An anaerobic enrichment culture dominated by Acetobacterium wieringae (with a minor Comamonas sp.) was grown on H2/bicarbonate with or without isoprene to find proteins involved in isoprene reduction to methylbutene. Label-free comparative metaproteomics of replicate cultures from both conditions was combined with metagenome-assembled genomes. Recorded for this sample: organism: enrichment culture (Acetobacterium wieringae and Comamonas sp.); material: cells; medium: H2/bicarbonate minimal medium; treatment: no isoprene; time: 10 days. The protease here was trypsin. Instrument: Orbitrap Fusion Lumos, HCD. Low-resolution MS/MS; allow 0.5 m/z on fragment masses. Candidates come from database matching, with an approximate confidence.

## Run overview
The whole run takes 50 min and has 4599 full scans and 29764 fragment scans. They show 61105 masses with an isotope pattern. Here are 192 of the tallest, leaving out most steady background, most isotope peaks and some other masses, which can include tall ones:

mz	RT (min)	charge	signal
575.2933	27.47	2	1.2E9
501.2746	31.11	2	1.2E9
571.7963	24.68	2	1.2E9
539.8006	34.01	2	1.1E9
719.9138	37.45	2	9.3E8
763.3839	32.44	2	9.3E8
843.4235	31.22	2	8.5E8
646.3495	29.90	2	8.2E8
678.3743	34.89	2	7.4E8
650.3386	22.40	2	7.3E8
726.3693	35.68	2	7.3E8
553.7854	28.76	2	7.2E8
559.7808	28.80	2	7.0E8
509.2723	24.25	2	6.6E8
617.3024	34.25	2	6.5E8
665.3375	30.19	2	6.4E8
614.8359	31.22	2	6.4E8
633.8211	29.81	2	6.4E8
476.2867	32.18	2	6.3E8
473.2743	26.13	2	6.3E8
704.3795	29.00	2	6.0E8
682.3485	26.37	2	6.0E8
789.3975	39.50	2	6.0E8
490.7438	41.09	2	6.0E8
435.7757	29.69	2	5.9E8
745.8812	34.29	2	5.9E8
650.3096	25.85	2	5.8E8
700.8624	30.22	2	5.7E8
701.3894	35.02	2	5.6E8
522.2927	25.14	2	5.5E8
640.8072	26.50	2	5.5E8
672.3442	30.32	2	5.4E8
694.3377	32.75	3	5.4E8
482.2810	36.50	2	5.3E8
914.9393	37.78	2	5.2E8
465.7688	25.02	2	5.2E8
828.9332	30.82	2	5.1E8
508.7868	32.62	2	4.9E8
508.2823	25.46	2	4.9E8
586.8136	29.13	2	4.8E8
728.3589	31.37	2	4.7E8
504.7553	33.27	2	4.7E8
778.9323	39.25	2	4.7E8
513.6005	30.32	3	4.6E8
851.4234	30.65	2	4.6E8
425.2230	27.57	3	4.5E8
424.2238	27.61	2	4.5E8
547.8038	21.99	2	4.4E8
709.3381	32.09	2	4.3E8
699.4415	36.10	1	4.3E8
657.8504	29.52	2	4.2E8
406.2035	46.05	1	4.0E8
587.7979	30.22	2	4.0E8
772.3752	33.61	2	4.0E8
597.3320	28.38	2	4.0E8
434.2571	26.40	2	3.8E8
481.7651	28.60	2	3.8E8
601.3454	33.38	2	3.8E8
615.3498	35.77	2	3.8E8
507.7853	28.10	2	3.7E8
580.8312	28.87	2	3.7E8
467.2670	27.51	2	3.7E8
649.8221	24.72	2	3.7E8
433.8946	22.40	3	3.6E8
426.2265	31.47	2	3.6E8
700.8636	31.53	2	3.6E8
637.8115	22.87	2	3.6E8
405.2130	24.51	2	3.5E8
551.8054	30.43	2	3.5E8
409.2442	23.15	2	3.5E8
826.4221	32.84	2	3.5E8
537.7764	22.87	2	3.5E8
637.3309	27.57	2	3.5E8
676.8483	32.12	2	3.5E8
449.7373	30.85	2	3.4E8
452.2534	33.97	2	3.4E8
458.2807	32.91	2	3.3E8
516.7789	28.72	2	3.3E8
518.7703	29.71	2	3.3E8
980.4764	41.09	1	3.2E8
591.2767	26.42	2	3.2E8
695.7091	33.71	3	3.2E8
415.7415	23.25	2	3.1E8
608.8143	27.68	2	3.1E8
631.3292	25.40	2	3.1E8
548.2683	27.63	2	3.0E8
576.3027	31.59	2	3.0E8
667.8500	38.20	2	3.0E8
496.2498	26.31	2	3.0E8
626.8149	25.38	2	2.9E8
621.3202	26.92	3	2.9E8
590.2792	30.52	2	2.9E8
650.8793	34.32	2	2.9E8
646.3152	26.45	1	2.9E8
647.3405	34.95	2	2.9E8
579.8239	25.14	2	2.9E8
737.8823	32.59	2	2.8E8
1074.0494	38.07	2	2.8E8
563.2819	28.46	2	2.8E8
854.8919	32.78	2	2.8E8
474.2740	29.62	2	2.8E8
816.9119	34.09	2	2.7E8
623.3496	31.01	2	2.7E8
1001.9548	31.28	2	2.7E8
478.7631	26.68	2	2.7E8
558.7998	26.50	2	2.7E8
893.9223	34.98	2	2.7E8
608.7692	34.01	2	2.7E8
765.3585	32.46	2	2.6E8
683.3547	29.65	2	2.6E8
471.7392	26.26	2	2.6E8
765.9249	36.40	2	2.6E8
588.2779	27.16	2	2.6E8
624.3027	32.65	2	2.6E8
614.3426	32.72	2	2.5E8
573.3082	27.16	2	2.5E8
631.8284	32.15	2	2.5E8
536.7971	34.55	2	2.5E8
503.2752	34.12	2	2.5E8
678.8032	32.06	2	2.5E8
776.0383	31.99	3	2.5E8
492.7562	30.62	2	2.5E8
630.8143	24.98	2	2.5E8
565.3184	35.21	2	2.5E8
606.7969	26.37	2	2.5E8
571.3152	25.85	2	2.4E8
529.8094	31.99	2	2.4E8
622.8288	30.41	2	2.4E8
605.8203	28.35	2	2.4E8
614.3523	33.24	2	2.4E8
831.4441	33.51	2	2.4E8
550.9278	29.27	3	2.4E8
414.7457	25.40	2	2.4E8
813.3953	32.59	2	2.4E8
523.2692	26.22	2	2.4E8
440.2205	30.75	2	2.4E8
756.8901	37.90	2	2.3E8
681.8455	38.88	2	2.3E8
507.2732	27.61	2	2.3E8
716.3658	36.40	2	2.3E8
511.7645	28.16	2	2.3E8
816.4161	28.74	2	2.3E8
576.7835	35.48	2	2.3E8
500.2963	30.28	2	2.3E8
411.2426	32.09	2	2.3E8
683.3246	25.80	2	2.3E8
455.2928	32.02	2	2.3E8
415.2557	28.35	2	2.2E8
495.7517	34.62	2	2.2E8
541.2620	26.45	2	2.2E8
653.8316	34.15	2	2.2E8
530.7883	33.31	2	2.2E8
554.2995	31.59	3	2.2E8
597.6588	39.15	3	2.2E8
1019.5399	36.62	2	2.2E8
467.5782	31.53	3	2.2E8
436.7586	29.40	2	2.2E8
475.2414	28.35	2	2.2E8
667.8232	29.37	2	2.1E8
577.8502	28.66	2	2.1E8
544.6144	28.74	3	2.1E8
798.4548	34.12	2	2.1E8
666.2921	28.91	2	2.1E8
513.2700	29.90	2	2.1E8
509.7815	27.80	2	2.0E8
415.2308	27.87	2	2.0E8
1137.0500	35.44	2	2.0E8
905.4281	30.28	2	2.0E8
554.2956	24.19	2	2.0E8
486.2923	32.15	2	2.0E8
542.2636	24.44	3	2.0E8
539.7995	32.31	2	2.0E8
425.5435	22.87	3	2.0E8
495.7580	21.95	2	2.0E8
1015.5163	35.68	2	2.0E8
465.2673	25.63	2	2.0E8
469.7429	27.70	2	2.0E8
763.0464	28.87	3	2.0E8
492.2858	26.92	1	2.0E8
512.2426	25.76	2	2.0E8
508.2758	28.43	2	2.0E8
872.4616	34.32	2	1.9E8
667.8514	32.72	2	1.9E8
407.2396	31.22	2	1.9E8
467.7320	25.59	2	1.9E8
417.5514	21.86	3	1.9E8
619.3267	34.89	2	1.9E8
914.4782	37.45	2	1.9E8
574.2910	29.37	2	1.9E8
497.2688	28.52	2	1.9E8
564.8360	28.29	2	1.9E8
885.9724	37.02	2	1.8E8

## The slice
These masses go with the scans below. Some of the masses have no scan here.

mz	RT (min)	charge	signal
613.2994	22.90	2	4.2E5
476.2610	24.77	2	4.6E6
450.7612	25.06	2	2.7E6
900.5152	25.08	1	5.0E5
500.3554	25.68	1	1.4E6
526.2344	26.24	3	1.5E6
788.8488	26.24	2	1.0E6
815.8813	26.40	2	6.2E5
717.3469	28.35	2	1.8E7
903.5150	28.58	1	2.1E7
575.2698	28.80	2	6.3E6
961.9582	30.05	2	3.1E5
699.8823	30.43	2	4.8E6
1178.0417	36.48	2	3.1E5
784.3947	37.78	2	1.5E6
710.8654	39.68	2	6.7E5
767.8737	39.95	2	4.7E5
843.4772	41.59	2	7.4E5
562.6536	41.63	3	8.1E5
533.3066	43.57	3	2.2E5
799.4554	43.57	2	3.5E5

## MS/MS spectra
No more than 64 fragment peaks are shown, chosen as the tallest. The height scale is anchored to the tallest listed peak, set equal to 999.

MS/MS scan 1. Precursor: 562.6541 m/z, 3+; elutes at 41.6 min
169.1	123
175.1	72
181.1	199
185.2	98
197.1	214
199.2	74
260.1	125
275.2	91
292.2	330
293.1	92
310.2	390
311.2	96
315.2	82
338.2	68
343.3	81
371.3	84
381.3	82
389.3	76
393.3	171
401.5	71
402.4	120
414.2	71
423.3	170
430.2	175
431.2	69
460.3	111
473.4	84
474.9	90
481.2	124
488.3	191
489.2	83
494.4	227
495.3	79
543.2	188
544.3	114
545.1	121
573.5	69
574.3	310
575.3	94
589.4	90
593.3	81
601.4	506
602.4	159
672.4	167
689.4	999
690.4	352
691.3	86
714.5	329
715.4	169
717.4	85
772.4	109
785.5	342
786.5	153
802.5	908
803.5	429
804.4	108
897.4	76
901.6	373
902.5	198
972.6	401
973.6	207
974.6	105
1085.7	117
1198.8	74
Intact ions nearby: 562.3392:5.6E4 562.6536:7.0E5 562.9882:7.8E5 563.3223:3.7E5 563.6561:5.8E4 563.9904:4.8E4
Sequence: YQPVIIAVIDNAEIK
How sure: 99%
Identified fragments: 260.1 = y2, 460.3 = y4, 574.3 = y5, 689.4 = y6, 802.5 = y7, 901.6 = y8, 972.6 = y9, 1085.7 = y10, 543.2 = y10++, 1198.8 = y11, 292.2 = b2, 488.3 = b4, 601.4 = b5, 714.5 = b6, 785.5 = b7, 672.4 = y6-NH3, 275.2 = b2-NH3, 573.5 = a5, 371.3 = y3-H2O or b3-H2O, 489.2 = b4 iso1, 575.3 = y5 iso1, 602.4 = b5 iso1, 690.4 = y6 iso1, 715.4 = b6 iso1, 786.5 = b7 iso1, 803.5 = y7 iso1, 902.5 = y8 iso1, 973.6 = y9 iso1

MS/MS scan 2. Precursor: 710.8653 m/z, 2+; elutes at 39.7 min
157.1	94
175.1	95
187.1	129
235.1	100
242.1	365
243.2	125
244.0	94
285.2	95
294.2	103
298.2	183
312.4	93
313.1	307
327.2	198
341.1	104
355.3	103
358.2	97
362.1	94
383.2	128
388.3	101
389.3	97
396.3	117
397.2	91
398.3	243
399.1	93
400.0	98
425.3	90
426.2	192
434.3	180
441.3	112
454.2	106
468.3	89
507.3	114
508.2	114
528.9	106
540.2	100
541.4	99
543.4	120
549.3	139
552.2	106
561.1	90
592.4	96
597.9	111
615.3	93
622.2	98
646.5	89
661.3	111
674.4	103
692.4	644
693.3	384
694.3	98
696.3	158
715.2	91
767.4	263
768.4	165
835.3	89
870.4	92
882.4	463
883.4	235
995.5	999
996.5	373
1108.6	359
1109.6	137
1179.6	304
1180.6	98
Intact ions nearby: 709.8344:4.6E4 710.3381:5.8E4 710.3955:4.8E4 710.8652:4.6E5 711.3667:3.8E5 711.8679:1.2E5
Sequence: AAVAIIDAFDQMR
How sure: 99%
Identified fragments: 175.1 = y1, 434.3 = y3, 549.3 = y4, 696.3 = y5, 767.4 = y6, 882.4 = y7, 995.5 = y8, 1108.6 = y9, 1179.6 = y10, 242.1 = b3, 313.1 = b4, 426.2 = b5, 285.2 = a4, 398.3 = a5, 768.4 = y6 iso1, 883.4 = y7 iso1, 996.5 = y8 iso1, 1109.6 = y9 iso1, 1180.6 = y10 iso1

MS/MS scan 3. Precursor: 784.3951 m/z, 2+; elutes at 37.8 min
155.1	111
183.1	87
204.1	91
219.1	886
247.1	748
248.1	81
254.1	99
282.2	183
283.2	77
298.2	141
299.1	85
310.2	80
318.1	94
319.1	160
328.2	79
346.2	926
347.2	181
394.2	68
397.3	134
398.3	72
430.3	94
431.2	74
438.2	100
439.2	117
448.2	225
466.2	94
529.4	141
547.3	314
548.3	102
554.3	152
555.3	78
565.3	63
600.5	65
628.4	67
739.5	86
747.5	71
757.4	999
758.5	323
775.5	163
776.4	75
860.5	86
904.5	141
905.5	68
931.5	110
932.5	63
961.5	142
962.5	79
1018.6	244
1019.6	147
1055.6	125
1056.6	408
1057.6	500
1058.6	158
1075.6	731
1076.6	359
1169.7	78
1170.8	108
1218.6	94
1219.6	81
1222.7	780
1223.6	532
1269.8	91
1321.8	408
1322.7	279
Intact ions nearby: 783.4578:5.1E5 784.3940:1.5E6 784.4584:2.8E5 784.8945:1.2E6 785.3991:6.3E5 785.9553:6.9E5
Sequence: M[Oxidation]VVFGGGFPIVEDGK
How sure: 99%
Identified fragments: 204.1 = y2, 319.1 = y3, 448.2 = y4, 547.3 = y5, 757.4 = y7, 904.5 = y8, 961.5 = y9, 1018.6 = y10, 1075.6 = y11, 1222.7 = y12, 1321.8 = y13, 247.1 = b2, 346.2 = b3, 430.3 = y4-H2O, 739.5 = y7-H2O, 328.2 = b3-H2O, 219.1 = a2, 318.1 = a3, 529.4 = y11-H2O++ or y5-H2O, 775.5 = prec-H2O++, 548.3 = y5 iso1, 758.5 = y7 iso1, 905.5 = y8 iso1, 962.5 = y9 iso1, 1019.6 = y10 iso1, 1076.6 = y11 iso1, 1223.6 = y12 iso1, 1322.7 = y13 iso1

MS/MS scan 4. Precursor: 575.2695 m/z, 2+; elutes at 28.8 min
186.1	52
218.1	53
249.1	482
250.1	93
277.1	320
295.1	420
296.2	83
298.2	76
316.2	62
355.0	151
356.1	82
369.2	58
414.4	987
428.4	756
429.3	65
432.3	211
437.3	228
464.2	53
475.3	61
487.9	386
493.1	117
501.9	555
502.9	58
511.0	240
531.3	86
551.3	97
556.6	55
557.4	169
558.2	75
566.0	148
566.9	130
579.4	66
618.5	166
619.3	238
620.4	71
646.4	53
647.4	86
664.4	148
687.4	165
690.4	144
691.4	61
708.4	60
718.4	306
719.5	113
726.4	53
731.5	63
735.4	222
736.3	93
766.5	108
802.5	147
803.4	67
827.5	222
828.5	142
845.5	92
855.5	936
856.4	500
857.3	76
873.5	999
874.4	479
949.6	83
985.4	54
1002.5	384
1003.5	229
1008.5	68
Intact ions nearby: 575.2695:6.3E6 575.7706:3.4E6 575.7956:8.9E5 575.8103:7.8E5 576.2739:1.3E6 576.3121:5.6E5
Sequence: FEADRVHFE
How sure: 99%
Identified fragments: 295.1 = y2, 432.3 = y3, 531.3 = y4, 687.4 = y5, 802.5 = y6, 873.5 = y7, 437.3 = y7++, 1002.5 = y8, 277.1 = b2, 619.3 = b5, 718.4 = b6, 855.5 = b7, 249.1 = a2, 690.4 = a6, 827.5 = a7, 428.4 = b7++ or y7-H2O++, 501.9 = y8++ or b8++, 620.4 = b5 iso1, 719.5 = b6 iso1, 803.4 = y6 iso1, 856.4 = b7 iso1, 874.4 = y7 iso1, 1003.5 = y8 iso1

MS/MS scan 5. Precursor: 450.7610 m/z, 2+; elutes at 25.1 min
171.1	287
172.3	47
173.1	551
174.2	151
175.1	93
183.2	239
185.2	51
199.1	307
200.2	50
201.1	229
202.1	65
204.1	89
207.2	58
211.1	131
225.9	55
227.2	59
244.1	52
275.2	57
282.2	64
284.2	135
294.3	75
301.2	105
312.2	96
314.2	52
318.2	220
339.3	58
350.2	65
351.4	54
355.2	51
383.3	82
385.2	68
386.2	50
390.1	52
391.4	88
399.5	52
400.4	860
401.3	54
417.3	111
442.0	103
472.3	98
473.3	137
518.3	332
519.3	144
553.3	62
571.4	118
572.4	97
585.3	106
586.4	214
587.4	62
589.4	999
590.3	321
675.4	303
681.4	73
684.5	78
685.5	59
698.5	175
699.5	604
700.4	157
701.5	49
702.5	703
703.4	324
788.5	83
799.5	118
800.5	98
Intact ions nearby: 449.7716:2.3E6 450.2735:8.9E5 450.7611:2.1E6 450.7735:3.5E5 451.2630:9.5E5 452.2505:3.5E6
Sequence: TPLATVNGK
How sure: 99%
Identified fragments: 204.1 = y2, 318.2 = y3, 417.3 = y4, 518.3 = y5, 589.4 = y6, 702.5 = y7, 799.5 = y8, 400.4 = y8++, 199.1 = b2, 312.2 = b3, 383.3 = b4, 301.2 = y3-NH3, 571.4 = y6-H2O, 684.5 = y7-H2O, 294.3 = b3-H2O, 171.1 = a2, 284.2 = a3, 442.0 = prec-H2O++, 519.3 = y5 iso1, 590.3 = y6 iso1, 703.4 = y7 iso1

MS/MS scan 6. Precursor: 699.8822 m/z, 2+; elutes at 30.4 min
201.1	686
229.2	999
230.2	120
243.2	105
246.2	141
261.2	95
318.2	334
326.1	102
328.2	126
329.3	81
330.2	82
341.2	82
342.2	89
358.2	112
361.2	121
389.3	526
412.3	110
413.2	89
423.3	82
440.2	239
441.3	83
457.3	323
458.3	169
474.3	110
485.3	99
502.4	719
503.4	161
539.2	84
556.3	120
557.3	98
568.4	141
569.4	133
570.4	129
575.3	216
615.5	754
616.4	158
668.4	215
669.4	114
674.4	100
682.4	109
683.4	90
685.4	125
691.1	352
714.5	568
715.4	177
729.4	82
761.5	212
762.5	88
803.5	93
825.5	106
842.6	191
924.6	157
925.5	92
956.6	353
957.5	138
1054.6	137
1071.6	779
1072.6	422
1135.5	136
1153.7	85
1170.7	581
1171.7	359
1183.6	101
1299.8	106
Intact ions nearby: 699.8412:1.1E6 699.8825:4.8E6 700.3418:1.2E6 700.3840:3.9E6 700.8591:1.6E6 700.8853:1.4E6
Sequence: VEVDNQVILAGNK
How sure: 99%
Identified fragments: 261.2 = y2, 318.2 = y3, 389.3 = y4, 502.4 = y5, 615.5 = y6, 714.5 = y7, 842.6 = y8, 956.6 = y9, 1071.6 = y10, 1170.7 = y11, 1299.8 = y12, 229.2 = b2, 328.2 = b3, 557.3 = b5, 685.4 = b6, 243.2 = y2-H2O, 485.3 = y5-NH3, 825.5 = y8-NH3, 1054.6 = y10-NH3, 1153.7 = y11-NH3, 539.2 = b5-H2O, 668.4 = b6-NH3, 201.1 = a2, 691.1 = prec-H2O++, 503.4 = y5 iso1, 616.4 = y6 iso1, 669.4 = b6-NH3 iso1, 715.4 = y7 iso1, 957.5 = y9 iso1, 1072.6 = y10 iso1, 1171.7 = y11 iso1

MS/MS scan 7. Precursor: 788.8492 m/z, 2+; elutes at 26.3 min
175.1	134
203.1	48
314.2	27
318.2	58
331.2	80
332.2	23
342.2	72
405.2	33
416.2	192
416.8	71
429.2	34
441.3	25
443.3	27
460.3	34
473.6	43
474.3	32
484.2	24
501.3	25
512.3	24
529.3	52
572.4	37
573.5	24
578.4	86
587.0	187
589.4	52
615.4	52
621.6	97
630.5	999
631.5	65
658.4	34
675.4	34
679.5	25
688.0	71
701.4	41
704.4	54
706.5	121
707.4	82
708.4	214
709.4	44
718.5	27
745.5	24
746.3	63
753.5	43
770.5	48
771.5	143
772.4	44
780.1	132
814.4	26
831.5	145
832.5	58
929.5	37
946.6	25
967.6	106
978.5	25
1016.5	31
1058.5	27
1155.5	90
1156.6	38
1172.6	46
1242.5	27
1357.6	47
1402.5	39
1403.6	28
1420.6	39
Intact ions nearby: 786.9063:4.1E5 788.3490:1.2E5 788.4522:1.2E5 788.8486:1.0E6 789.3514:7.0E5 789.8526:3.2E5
Sequence: AMDSPEDIEEERR
How sure: 99%
Identified fragments: 331.2 = y2, 460.3 = y3, 589.4 = y4, 718.5 = y5, 831.5 = y6, 416.2 = y6++, 946.6 = y7, 1172.6 = y9, 587.0 = y9++, 630.5 = y10++, 688.0 = y11++, 753.5 = y12++, 203.1 = b2, 318.2 = b3, 405.2 = b4, 746.3 = b7, 1402.5 = b12, 314.2 = y2-NH3, 443.3 = y3-NH3, 572.4 = y4-NH3, 701.4 = y5-NH3, 814.4 = y6-NH3, 929.5 = y7-NH3, 1058.5 = y8-NH3, 1155.5 = y9-NH3, 621.6 = y10-H2O++, 1357.6 = y11-NH3, 484.2 = b5-H2O, 175.1 = a2 or y1, 780.1 = prec-H2O++, 832.5 = y6 iso1, 1156.6 = y9-NH3 iso1, 1403.6 = b12 iso1

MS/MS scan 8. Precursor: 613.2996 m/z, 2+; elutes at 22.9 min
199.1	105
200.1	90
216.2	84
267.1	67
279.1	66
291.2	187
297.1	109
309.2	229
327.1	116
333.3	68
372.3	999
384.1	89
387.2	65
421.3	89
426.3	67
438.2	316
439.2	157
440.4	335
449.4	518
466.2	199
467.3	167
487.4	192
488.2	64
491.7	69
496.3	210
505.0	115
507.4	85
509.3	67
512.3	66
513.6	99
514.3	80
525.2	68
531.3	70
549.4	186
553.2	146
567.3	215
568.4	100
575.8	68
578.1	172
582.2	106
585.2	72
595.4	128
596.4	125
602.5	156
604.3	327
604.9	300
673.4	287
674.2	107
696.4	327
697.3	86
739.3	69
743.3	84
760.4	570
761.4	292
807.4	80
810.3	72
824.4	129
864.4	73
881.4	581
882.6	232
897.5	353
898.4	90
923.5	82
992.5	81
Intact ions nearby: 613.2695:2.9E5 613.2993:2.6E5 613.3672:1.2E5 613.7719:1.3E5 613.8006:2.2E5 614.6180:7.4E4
Sequence: AGAEHSADALAGR
How sure: 99%
Identified fragments: 487.4 = y5, 673.4 = y7, 760.4 = y8, 897.5 = y9, 449.4 = y9++, 549.4 = y11++, 578.1 = y12++, 200.1 = b3, 466.2 = b5, 553.2 = b6, 739.3 = b8, 810.3 = b9, 923.5 = b10, 743.3 = y8-NH3, 440.4 = y9-H2O++, 438.2 = a5, 525.2 = a6, 604.3 = prec-H2O++, 488.2 = y5 iso1, 674.2 = y7 iso1, 761.4 = y8 iso1, 898.4 = y9 iso1

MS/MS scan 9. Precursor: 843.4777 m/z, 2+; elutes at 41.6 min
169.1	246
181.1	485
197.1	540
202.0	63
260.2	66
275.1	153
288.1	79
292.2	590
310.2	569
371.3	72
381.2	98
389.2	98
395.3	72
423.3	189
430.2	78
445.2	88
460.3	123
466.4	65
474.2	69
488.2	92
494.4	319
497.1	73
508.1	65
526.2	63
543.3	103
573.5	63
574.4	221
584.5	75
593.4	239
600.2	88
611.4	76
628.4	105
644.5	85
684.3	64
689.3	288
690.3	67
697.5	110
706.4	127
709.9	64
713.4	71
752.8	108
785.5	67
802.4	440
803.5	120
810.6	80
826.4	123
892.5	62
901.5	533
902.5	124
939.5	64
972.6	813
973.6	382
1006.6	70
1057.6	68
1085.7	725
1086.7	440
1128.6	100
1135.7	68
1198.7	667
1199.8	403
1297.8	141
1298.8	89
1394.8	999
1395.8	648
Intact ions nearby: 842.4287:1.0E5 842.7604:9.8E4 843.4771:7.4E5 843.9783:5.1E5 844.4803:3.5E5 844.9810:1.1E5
The same neutral mass as scan 1, in a different charge state and at about the same time. The peaks in common include that scan's y5, y6, y7, y8, y9, y10, y10++ and y11.
Sequence: YQPVIIAVIDNAEIK
How sure: 99%
Identified fragments: 260.2 = y2, 460.3 = y4, 574.4 = y5, 689.3 = y6, 802.4 = y7, 901.5 = y8, 972.6 = y9, 1085.7 = y10, 543.3 = y10++, 1198.7 = y11, 600.2 = y11++, 1297.8 = y12, 1394.8 = y13, 292.2 = b2, 488.2 = b4, 785.5 = b7, 275.1 = b2-NH3, 584.5 = b5-NH3, 697.5 = b6-NH3, 573.5 = a5, 389.2 = b3 or y3, 690.3 = y6 iso1, 803.5 = y7 iso1, 902.5 = y8 iso1, 973.6 = y9 iso1, 1086.7 = y10 iso1, 1199.8 = y11 iso1, 1298.8 = y12 iso1, 1395.8 = y13 iso1

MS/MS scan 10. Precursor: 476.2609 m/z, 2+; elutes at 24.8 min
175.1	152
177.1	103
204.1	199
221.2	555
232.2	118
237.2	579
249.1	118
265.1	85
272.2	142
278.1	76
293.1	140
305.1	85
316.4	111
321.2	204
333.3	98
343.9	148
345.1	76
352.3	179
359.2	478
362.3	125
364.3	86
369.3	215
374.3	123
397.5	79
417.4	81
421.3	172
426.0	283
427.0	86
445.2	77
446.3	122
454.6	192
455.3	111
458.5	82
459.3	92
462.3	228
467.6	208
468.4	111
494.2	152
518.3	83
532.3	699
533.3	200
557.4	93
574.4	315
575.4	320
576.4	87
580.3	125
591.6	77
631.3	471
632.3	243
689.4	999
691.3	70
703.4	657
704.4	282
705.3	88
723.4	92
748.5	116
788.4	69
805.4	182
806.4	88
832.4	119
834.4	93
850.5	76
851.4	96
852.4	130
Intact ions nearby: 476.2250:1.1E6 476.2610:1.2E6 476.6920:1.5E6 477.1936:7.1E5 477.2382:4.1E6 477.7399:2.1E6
Sequence: TFKELEGK
How sure: 99%
Identified fragments: 204.1 = y2, 333.3 = y3, 446.3 = y4, 575.4 = y5, 703.4 = y6, 352.3 = y6++, 850.5 = y7, 426.0 = y7++, 249.1 = b2, 748.5 = b6, 805.4 = b7, 359.2 = b3-H2O, 788.4 = b7-NH3, 221.2 = a2, 467.6 = prec-H2O++, 576.4 = y5 iso1, 704.4 = y6 iso1, 806.4 = b7 iso1

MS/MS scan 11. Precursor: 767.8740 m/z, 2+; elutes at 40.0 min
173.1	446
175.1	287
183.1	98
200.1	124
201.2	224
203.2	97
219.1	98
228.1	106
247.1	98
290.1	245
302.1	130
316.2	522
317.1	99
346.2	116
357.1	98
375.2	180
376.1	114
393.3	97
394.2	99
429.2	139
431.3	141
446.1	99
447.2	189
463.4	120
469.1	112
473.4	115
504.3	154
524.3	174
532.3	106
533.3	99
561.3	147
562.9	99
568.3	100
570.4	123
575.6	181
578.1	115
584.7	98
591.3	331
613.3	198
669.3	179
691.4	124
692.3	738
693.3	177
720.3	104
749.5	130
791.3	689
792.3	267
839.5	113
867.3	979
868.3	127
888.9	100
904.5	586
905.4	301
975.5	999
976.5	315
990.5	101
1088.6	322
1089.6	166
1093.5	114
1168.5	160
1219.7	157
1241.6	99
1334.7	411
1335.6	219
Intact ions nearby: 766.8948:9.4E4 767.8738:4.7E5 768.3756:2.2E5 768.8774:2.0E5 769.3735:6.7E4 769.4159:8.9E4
Sequence: TVDMLALVTGEDDR
How sure: 99%
Identified fragments: 175.1 = y1, 290.1 = y2, 591.3 = y5, 692.3 = y6, 791.3 = y7, 904.5 = y8, 975.5 = y9, 1088.6 = y10, 1219.7 = y11, 1334.7 = y12, 201.2 = b2, 316.2 = b3, 447.2 = b4, 183.1 = b2-H2O, 429.2 = b4-H2O, 613.3 = b6-H2O, 173.1 = a2, 532.3 = a5, 693.3 = y6 iso1, 792.3 = y7 iso1, 905.4 = y8 iso1, 976.5 = y9 iso1, 1089.6 = y10 iso1, 1335.6 = y12 iso1

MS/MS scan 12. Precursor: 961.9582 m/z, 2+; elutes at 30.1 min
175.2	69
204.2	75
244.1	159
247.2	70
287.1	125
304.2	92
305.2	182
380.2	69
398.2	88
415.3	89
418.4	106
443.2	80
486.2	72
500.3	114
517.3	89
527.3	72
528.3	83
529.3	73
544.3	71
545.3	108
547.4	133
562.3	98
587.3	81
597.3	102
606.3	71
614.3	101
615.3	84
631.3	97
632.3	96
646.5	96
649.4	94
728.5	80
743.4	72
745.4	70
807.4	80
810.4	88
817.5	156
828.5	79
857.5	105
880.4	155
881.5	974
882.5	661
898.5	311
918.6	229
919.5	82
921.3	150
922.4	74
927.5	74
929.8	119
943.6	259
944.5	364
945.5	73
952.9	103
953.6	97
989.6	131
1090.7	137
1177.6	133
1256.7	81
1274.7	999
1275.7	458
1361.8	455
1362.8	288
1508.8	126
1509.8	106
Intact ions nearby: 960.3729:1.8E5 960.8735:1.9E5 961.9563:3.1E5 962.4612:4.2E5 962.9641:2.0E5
Sequence: GNDQFSPSTATGNVEITGK
How sure: 99%
Identified fragments: 204.2 = y2, 305.2 = y3, 418.4 = y4, 547.4 = y5, 646.5 = y6, 817.5 = y8, 918.6 = y9, 989.6 = y10, 1090.7 = y11, 1177.6 = y12, 1274.7 = y13, 1361.8 = y14, 1508.8 = y15, 287.1 = b3, 415.3 = b4, 562.3 = b5, 649.4 = b6, 743.4 = y7-NH3, 486.2 = y10-H2O++, 1256.7 = y13-H2O, 398.2 = b4-NH3, 544.3 = b5-H2O, 545.3 = b5-NH3, 631.3 = b6-H2O, 728.5 = b7-H2O, 952.9 = prec-H2O++, 919.5 = y9 iso1, 1275.7 = y13 iso1, 1362.8 = y14 iso1, 1509.8 = y15 iso1

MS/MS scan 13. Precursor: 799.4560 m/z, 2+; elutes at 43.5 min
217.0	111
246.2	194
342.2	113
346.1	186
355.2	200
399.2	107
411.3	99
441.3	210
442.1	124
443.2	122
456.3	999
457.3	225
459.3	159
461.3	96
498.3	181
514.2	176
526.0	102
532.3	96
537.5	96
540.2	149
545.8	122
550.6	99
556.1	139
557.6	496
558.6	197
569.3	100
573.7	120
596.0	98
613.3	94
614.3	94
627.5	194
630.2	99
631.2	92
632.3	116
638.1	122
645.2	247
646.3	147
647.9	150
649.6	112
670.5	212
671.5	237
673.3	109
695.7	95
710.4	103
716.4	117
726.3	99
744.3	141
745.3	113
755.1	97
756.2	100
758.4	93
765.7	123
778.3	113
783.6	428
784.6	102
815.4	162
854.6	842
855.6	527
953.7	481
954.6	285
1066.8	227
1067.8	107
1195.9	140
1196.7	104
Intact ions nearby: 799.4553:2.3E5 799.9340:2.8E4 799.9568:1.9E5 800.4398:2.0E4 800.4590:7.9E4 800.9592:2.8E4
Sequence: ADSEELVALLTPIVK
How sure: 99%
Identified fragments: 246.2 = y2, 456.3 = y4, 557.6 = y5, 670.5 = y6, 783.6 = y7, 854.6 = y8, 953.7 = y9, 1066.8 = y10, 1195.9 = y11, 532.3 = b5, 645.2 = b6, 744.3 = b7, 815.4 = b8, 514.2 = b5-H2O, 726.3 = b7-H2O, 716.4 = a7, 457.3 = y4 iso1, 558.6 = y5 iso1, 784.6 = y7 iso1, 855.6 = y8 iso1, 954.6 = y9 iso1, 1067.8 = y10 iso1, 1196.7 = y11 iso1

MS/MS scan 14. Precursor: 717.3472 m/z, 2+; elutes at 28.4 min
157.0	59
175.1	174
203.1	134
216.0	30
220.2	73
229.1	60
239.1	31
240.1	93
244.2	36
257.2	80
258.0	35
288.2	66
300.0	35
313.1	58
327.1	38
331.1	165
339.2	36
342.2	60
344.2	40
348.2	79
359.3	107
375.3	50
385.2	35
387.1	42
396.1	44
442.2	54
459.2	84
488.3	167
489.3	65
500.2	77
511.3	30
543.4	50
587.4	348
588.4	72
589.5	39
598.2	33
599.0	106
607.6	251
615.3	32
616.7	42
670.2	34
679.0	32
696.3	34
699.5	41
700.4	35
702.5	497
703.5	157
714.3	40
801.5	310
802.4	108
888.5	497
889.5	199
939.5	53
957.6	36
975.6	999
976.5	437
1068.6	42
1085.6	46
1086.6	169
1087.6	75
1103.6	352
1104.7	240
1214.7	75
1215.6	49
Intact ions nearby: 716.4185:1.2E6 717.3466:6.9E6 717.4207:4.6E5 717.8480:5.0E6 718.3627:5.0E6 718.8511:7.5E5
Sequence: SDQQSSVDVEAIR
How sure: 99%
Identified fragments: 288.2 = y2, 359.3 = y3, 488.3 = y4, 587.4 = y5, 702.5 = y6, 801.5 = y7, 888.5 = y8, 975.6 = y9, 1103.6 = y10, 203.1 = b2, 331.1 = b3, 459.2 = b4, 342.2 = y3-NH3, 957.6 = y9-H2O, 1085.6 = y10-H2O, 1086.6 = y10-NH3, 1214.7 = y11-NH3, 607.6 = y11-H2O++, 313.1 = b3-H2O, 442.2 = b4-NH3, 615.3 = b6-H2O, 714.3 = b7-H2O, 175.1 = a2 or y1, 489.3 = y4 iso1, 588.4 = y5 iso1, 703.5 = y6 iso1, 802.4 = y7 iso1, 889.5 = y8 iso1, 976.5 = y9 iso1, 1087.6 = y10-NH3 iso1, 1104.7 = y10 iso1, 1215.6 = y11-NH3 iso1

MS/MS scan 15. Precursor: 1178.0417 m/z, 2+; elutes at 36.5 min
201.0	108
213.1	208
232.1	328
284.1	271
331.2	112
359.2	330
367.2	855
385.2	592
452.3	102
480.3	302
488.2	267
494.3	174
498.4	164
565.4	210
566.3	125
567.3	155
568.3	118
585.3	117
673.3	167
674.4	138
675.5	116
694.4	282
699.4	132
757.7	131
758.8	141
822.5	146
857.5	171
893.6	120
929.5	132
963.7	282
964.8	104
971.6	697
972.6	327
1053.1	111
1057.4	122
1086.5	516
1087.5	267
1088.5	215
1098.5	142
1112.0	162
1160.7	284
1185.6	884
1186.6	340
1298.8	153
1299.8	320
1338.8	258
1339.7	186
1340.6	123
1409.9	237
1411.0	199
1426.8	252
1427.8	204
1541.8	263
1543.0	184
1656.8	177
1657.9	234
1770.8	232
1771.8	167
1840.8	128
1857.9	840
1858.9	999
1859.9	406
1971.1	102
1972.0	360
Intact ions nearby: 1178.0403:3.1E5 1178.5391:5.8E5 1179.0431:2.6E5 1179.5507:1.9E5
Sequence: DPATISNDDQIVDNYEAYVGR
How sure: 99%
Identified fragments: 232.1 = y2, 331.2 = y3, 494.3 = y4, 565.4 = y5, 694.4 = y6, 857.5 = y7, 971.6 = y8, 1086.5 = y9, 1185.6 = y10, 1298.8 = y11, 1426.8 = y12, 1541.8 = y13, 1656.8 = y14, 1770.8 = y15, 1857.9 = y16, 1971.1 = y17, 213.1 = b2, 284.1 = b3, 385.2 = b4, 498.4 = b5, 585.3 = b6, 699.4 = b7, 1057.4 = b10, 1840.8 = y16-NH3, 367.2 = b4-H2O, 480.3 = b5-H2O, 567.3 = b6-H2O, 929.5 = b9 or y16++, 972.6 = y8 iso1, 1087.5 = y9 iso1, 1186.6 = y10 iso1, 1427.8 = y12 iso1, 1543.0 = y13 iso1, 1771.8 = y15 iso1, 1858.9 = y16 iso1

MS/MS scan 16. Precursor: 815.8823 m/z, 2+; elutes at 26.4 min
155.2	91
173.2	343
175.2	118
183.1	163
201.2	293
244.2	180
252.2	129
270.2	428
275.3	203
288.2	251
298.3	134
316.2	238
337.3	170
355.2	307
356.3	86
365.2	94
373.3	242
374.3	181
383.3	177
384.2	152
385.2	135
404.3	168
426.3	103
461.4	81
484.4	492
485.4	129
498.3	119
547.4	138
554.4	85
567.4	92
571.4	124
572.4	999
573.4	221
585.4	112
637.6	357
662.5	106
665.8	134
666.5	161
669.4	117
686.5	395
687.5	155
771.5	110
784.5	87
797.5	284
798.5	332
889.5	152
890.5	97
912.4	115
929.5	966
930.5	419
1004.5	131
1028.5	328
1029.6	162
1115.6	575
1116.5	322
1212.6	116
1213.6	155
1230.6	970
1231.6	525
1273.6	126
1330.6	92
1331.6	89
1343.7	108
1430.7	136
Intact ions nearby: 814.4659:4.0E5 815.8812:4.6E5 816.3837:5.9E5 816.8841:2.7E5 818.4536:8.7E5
Sequence: EASIDSVNENPAEGAK
How sure: 99%
Identified fragments: 275.3 = y3, 404.3 = y4, 572.4 = y6, 686.5 = y7, 929.5 = y9, 1028.5 = y10, 1115.6 = y11, 1230.6 = y12, 1343.7 = y13, 1430.7 = y14, 201.2 = b2, 288.2 = b3, 554.4 = y6-H2O, 669.4 = y7-NH3, 1212.6 = y12-H2O, 183.1 = b2-H2O, 270.2 = b3-H2O, 383.3 = b4-H2O, 498.3 = b5-H2O, 585.4 = b6-H2O, 173.2 = a2, 373.3 = a4, 798.5 = b8-H2O or y8-NH3, 573.4 = y6 iso1, 687.5 = y7 iso1, 930.5 = y9 iso1, 1029.6 = y10 iso1, 1116.5 = y11 iso1, 1231.6 = y12 iso1

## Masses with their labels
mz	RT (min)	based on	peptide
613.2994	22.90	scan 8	AGAEHSADALAGR
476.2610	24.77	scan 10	TFKELEGK
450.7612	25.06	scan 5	TPLATVNGK
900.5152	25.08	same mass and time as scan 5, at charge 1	TPLATVNGK
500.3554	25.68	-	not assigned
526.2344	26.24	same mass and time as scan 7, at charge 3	AMDSPEDIEEERR
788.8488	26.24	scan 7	AMDSPEDIEEERR
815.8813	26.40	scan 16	EASIDSVNENPAEGAK
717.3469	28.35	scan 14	SDQQSSVDVEAIR
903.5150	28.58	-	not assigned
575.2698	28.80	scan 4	FEADRVHFE
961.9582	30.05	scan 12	GNDQFSPSTATGNVEITGK
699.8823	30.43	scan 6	VEVDNQVILAGNK
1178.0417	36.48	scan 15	DPATISNDDQIVDNYEAYVGR
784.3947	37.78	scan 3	M[Oxidation]VVFGGGFPIVEDGK
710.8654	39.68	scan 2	AAVAIIDAFDQMR
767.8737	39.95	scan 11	TVDMLALVTGEDDR
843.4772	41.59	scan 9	YQPVIIAVIDNAEIK
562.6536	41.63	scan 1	YQPVIIAVIDNAEIK
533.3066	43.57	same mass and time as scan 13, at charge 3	ADSEELVALLTPIVK
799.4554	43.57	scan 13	ADSEELVALLTPIVK